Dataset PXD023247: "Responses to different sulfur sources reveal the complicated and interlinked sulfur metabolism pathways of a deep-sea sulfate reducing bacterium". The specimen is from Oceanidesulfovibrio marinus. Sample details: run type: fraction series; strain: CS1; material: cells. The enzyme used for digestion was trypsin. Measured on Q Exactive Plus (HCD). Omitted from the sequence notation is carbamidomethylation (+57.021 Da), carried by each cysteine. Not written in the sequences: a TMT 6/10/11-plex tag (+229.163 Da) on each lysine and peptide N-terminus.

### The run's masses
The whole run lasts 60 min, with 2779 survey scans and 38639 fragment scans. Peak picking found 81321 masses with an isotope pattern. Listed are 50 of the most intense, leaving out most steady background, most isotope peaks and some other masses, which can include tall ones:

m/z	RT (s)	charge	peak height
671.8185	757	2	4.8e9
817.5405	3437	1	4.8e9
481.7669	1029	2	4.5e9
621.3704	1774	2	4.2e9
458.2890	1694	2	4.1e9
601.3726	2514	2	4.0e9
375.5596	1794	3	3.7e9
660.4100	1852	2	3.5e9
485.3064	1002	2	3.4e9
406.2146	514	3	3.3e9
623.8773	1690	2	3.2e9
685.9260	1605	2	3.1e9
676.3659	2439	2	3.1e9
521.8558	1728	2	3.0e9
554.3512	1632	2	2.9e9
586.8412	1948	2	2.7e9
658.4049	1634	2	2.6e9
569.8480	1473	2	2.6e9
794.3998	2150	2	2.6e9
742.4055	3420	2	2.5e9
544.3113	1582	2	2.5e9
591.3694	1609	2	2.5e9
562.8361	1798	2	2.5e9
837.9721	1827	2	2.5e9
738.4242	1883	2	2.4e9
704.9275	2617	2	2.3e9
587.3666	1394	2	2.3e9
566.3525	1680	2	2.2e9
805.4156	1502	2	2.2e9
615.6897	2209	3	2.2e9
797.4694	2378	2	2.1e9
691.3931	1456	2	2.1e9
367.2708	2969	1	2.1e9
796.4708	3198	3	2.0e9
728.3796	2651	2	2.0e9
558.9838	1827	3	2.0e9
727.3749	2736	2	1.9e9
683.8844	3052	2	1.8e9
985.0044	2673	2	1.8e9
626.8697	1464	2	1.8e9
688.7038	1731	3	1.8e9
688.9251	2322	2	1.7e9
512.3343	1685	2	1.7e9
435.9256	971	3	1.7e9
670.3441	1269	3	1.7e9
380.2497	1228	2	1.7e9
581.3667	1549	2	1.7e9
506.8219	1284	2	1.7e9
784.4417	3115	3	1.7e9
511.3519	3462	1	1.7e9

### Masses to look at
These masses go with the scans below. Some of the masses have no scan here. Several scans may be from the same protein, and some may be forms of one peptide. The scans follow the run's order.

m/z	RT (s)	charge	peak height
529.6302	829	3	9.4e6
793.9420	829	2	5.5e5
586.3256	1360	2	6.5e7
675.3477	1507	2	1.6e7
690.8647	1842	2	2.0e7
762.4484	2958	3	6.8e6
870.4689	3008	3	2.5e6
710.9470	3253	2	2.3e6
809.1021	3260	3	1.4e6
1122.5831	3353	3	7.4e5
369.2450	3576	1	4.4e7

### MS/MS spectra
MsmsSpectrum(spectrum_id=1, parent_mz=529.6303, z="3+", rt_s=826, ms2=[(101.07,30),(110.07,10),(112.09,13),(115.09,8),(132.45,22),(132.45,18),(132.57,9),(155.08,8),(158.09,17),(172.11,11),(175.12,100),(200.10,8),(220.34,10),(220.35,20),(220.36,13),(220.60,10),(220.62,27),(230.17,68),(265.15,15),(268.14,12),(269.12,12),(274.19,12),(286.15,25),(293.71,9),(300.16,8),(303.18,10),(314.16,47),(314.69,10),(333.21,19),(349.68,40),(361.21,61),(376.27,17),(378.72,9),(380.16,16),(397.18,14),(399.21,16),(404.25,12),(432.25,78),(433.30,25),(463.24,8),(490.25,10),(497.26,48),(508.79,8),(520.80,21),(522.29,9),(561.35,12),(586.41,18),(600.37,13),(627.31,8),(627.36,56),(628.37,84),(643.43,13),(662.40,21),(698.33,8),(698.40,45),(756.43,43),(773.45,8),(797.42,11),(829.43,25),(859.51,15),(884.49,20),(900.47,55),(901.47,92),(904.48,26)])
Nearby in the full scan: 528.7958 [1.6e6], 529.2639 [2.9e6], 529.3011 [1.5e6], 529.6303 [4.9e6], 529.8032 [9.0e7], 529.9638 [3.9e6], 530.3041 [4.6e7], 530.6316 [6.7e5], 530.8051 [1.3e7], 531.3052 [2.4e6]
Peaks accounted for: 101.07 Q immonium, 110.07 H immonium, 230.17 whole tag, 314.16 b3(2+), 333.21 a1, 349.68 b4(2+), 361.21 b1, 376.27 y1, 399.21 b5(2+), 433.30 y2, 463.24 b6(2+), 490.25 b2, 561.35 y3, 627.31 b3, 662.40 y4, 797.42 b5
Possible sequences: {"MEHAVQTQGK": "high"}

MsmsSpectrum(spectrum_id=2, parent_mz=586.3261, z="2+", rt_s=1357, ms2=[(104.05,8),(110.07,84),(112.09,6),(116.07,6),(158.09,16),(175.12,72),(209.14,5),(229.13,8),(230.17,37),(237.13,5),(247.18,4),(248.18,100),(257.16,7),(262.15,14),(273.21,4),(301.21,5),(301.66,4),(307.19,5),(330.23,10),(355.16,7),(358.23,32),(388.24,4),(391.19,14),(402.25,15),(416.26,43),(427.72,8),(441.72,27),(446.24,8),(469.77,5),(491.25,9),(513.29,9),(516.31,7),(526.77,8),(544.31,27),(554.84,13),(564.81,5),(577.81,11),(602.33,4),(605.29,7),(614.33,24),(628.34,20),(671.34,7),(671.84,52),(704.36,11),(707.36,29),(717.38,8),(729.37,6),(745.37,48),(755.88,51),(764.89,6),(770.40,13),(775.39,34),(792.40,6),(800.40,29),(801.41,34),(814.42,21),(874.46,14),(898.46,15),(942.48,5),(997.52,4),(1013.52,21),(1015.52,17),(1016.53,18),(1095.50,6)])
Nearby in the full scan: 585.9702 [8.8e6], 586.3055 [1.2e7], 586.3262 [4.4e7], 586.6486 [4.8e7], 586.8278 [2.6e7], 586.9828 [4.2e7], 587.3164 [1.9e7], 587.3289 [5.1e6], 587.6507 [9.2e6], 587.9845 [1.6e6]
Peaks accounted for: 112.09 R-17 immonium, 158.09 y1-17, 175.12 y1, 230.17 whole tag, 257.16 y2-17, 330.23 a1, 355.16 int. PEQ, 358.23 b1, 402.25 y3, 516.31 a2, 544.31 b2, 577.81 precursor-17(2+), 628.34 y5, 770.40 b4, 814.42 y6, 898.46 b5, 997.52 b6
Possible sequences: {"QWPEQVR": "high"}

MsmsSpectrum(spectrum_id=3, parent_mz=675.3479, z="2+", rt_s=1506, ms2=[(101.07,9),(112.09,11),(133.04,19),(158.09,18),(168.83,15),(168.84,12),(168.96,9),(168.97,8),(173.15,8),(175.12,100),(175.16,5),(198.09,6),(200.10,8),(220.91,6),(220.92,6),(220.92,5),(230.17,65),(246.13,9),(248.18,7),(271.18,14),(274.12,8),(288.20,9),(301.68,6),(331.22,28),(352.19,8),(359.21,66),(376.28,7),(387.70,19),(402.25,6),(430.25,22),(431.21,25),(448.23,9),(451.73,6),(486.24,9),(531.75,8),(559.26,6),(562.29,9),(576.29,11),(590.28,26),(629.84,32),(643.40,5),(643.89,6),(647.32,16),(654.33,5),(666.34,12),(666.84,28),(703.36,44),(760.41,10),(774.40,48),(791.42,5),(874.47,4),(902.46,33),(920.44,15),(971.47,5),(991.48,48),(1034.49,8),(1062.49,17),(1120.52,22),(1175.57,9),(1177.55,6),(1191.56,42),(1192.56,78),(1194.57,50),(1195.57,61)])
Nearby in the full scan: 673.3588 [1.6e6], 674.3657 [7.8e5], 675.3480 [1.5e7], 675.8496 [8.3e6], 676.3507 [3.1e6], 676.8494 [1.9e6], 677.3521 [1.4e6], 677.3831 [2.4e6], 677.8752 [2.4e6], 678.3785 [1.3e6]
Peaks accounted for: 101.07 Q immonium, 112.09 R-17 immonium, 133.04 C(cam) immonium, 158.09 y1-17, 175.12 y1, 200.10 int. AQ, 230.17 whole tag, 246.13 int. CL-28, 271.18 y2-17, 274.12 int. CL, 288.20 y2, 331.22 a1, 359.21 b1, 402.25 a2, 430.25 b2, 431.21 y3-17, 448.23 y3, 559.26 y4-17, 562.29 a3, 576.29 y4, 590.28 b3, 647.32 y5, 666.34 precursor-18(2+), 666.84 precursor-17(2+), 703.36 b4, 760.41 y6, 774.40 b5, 874.47 a6, 902.46 b6, 920.44 y7, 991.48 y8, 1034.49 a7, 1062.49 b7, 1175.57 b8
Possible sequences: {"EACLAQCLR": "high"}

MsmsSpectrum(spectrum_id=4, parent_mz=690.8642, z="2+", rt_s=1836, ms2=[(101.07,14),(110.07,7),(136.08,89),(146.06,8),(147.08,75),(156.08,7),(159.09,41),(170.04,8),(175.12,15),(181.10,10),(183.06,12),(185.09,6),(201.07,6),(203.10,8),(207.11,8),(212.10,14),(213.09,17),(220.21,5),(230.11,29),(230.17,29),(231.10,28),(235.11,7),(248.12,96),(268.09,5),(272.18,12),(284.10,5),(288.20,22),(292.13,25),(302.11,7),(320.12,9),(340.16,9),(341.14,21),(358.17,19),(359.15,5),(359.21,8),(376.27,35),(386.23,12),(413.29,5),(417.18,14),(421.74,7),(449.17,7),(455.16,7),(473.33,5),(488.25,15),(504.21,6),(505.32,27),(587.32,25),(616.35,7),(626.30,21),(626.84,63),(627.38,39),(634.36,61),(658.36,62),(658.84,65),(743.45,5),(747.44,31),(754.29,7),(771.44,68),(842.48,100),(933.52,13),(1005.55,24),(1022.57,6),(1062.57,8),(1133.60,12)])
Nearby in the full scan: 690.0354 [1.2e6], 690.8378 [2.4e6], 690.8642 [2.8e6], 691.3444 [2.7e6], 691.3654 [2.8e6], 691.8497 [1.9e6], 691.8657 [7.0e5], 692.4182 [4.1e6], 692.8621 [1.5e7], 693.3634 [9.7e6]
Peaks accounted for: 101.07 Q immonium, 136.08 Y immonium, 147.08 y1, 207.11 int. AY-28, 230.11 y2-18, 230.17 whole tag, 231.10 y2-17, 235.11 int. AY, 248.12 y2, 292.13 int. YQ, 358.17 y3-18, 359.15 y3-17, 359.21 b1, 488.25 b2, 587.32 b3, 658.36 b4, 743.45 a5, 771.44 b5, 842.48 b6, 1005.55 b7, 1133.60 b8
Possible sequences: {"EEVALAYQTQ": "high"}

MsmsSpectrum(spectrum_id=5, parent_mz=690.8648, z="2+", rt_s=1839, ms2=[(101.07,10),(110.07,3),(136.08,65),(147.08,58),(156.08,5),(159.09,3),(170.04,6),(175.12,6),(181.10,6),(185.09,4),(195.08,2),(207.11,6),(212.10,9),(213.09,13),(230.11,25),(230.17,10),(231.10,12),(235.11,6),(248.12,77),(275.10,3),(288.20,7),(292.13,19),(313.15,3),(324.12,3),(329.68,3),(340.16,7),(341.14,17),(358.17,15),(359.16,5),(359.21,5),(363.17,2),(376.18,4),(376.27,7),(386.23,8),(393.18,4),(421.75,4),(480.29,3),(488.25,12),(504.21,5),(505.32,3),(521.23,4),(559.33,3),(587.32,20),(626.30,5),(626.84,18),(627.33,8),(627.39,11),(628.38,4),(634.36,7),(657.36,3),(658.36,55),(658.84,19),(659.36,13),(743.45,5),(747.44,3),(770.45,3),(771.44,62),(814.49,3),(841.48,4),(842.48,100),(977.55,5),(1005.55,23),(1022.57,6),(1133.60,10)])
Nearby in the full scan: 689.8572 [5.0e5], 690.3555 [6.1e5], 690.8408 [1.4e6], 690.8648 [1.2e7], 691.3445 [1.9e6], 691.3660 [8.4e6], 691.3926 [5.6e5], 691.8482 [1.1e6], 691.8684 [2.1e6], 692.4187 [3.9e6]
The same precursor as scan 4 and at about the same time. Shared peaks include that scan's b3, b4, b5, b6, b7, b8, y1 and y2.
Peaks accounted for: 101.07 Q immonium, 136.08 Y immonium, 147.08 y1, 207.11 int. AY-28, 230.11 y2-18, 230.17 whole tag, 231.10 y2-17, 235.11 int. AY, 248.12 y2, 292.13 int. YQ, 358.17 y3-18, 359.16 y3-17, 359.21 b1, 363.17 int. AYQ, 376.18 y3, 393.18 int. YQT, 488.25 b2, 521.23 y4-18, 559.33 a3, 587.32 b3, 658.36 b4, 743.45 a5, 771.44 b5, 814.49 a6, 842.48 b6, 977.55 a7, 1005.55 b7, 1133.60 b8
Possible sequences: {"EEVALAYQTQ": "high"}

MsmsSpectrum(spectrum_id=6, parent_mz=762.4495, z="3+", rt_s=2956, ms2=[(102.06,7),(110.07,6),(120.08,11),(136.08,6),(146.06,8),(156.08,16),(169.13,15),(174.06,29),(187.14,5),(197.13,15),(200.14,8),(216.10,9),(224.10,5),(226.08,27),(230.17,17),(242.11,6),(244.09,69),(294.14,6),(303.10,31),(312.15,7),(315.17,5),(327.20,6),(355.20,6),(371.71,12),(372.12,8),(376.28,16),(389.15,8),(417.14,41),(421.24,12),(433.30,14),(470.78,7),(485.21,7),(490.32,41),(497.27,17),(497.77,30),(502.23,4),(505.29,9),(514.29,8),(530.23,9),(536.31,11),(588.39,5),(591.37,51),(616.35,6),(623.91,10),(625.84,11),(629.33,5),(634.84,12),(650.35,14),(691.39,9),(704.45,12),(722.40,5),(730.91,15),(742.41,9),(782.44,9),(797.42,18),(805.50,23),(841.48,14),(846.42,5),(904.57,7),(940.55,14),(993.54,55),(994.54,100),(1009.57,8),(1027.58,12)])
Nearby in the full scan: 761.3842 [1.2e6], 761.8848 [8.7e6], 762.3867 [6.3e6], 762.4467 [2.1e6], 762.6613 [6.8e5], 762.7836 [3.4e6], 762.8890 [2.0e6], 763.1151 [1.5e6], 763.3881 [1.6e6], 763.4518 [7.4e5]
Peaks accounted for: 110.07 H immonium, 120.08 F immonium, 216.10 int. TGG, 224.10 int. PSG-18, 230.17 whole tag, 242.11 int. PSG, 315.17 b3(2+), 355.20 int. PSGL, 371.71 b4(2+), 376.28 y1, 421.24 b5(2+), 433.30 y2, 470.78 b6(2+), 490.32 y3, 505.29 b7-18(2+), 514.29 b7(2+), 591.37 y4, 625.84 b10-18(2+), 629.33 b3, 634.84 b10(2+), 691.39 b11(2+), 704.45 y5, 742.41 b4, 782.44 b13-18(2+), 805.50 y6, 841.48 b5, 904.57 y7, 940.55 b6, 1009.57 b7-18, 1027.58 b7
Possible sequences: {"DHFLVVSPSGLVTITGGK": "high"}

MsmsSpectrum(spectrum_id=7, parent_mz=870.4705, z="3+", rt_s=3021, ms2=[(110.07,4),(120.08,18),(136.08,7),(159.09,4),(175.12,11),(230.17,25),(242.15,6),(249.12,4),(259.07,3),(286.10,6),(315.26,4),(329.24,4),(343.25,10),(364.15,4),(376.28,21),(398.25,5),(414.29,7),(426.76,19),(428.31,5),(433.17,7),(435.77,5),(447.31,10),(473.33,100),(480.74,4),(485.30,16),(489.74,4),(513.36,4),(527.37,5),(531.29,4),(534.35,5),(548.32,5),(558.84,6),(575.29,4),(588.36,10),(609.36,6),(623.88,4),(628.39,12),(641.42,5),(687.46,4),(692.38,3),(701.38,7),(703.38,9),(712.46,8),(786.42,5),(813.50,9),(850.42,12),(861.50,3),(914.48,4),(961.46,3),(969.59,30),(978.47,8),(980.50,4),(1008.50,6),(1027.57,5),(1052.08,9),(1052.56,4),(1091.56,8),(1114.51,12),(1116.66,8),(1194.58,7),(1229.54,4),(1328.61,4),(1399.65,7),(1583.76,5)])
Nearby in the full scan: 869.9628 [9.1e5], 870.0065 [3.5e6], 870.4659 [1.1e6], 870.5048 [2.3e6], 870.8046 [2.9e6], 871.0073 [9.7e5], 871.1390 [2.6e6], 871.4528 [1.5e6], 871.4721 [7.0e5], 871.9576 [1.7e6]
Peaks accounted for: 120.08 F immonium, 230.17 whole tag, 242.15 int. LQ, 249.12 int. FT, 329.24 b1, 364.15 int. FTD, 376.28 y1, 428.31 b2, 473.33 y2, 480.74 y6-18(2+), 489.74 y6(2+), 527.37 b3, 588.36 y3, 641.42 b4, 703.38 y4, 712.46 b5, 786.42 y5-64, 813.50 b6, 850.42 y5, 914.48 y6-64, 961.46 y6-17, 969.59 b8, 978.47 y6, 1027.57 y7-64, 1091.56 y7, 1116.66 b9
Possible sequences: {"VVVNATGVFTDSVLQM(ox)DDPK": "high"}
Probably co-isolated: LAVDCGYWPLYR, 2+, precursor 871.45. Ions: 175.12 y1, 414.29 b2, 513.36 b3, 548.32 y4, 628.39 b4, 1008.50 b7, 1114.51 y8, 1194.58 b8, 1229.54 y9, 1328.61 y10, 1399.65 y11

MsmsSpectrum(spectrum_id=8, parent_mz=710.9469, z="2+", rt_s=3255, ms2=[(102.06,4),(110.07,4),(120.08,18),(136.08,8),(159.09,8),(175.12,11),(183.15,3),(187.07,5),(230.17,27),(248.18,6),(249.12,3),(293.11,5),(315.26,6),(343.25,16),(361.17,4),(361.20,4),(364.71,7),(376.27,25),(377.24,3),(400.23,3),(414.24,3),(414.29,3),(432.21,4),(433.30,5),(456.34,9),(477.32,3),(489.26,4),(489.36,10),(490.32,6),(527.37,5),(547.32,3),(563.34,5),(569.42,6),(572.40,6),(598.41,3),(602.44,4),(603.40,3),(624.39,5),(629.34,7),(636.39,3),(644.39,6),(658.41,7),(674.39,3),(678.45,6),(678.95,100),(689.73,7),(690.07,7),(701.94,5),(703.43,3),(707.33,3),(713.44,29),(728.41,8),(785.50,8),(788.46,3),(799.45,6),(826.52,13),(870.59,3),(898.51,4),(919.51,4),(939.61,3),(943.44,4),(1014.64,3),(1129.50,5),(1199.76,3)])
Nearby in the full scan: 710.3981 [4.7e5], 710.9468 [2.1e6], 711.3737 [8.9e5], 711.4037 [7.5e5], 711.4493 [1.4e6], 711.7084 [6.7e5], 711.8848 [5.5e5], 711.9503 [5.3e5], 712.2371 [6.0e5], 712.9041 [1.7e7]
Peaks accounted for: nothing assigned
Possible sequences: not identified

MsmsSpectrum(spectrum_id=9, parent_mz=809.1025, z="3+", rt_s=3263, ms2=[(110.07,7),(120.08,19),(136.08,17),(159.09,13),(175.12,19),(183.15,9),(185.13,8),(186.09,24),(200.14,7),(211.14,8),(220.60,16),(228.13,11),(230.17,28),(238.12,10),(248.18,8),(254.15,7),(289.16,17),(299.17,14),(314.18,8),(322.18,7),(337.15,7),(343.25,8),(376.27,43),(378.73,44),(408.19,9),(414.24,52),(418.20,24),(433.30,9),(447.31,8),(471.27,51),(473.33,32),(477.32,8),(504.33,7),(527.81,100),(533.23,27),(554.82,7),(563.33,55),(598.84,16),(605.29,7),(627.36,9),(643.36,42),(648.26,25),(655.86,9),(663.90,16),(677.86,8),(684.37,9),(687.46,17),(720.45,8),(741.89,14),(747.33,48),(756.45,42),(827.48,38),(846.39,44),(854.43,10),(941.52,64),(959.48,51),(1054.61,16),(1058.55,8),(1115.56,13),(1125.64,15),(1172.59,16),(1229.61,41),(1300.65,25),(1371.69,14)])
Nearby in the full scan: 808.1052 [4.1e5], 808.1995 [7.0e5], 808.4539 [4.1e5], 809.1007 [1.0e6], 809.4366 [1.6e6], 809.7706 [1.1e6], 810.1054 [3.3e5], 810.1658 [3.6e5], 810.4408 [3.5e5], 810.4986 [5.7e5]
Peaks accounted for: 175.12 y1, 185.13 int. AL, 186.09 int. NA, 200.14 int. NL-28, 228.13 int. NL, 230.17 whole tag, 289.16 y2, 299.17 int. NAL, 343.25 b1, 418.20 y3, 533.23 y4, 643.36 b4, 648.26 y5, 747.33 y6, 756.45 b5, 827.48 b6, 846.39 y7, 941.52 b7, 959.48 y8, 1054.61 b8, 1058.55 y9, 1115.56 y10, 1125.64 b9, 1172.59 y11, 1229.61 y12, 1300.65 y13, 1371.69 y14
Possible sequences: {"IDNALANLAAGGGVLVVDDENR": "high"}

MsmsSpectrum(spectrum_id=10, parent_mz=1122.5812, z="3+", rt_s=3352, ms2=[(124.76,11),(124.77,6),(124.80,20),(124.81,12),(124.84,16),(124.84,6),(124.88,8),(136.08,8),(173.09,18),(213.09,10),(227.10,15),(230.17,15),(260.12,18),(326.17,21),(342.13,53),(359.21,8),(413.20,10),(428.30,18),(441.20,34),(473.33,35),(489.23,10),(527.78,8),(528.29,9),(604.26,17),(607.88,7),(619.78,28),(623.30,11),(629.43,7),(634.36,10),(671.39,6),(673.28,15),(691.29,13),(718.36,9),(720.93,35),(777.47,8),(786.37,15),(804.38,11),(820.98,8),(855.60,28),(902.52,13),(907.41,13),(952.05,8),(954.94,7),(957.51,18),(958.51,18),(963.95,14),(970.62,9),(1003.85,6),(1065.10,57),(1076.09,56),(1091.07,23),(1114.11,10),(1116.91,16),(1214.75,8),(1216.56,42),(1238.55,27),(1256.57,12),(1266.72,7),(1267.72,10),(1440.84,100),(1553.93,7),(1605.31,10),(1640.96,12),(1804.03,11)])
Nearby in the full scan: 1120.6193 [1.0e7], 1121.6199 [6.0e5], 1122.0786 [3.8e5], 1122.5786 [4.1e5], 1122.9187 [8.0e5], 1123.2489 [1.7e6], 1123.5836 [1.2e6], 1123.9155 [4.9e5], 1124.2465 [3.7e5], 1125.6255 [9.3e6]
Peaks accounted for: nothing assigned
Possible sequences: none found

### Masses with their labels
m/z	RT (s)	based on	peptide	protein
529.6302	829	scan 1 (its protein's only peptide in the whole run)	MEHAVQTQGK	mazG (rests on one peptide)
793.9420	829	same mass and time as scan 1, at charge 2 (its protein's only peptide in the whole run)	MEHAVQTQGK	mazG (rests on one peptide)
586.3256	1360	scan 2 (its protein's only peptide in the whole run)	QWPEQVR	khpB (rests on one peptide)
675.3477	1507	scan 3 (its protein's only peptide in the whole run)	EACLAQCLR	Uncharacterized protein (A0ABX6NES0) (rests on one peptide)
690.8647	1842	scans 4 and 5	EEVALAYQTQ	ABC transporter ATP-binding protein (A0A6P1ZG60)
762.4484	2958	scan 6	DHFLVVSPSGLVTITGGK	Glycerol-3-phosphate dehydrogenase/oxidase (A0ABX6NJK8)
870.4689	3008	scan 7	VVVNATGVFTDSVLQM(ox)DDPK	Glycerol-3-phosphate dehydrogenase/oxidase (A0ABX6NJK8)
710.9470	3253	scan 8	not assigned	-
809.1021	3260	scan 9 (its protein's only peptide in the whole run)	IDNALANLAAGGGVLVVDDENR	ribB (rests on one peptide)
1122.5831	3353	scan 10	not assigned	-
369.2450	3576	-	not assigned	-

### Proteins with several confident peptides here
- Scans 6 and 7: 2 peptides of Glycerol-3-phosphate dehydrogenase/oxidase (E8L03_18780, A0ABX6NJK8). These scans cover residues 219-238 and 352-369 of its 519 residues.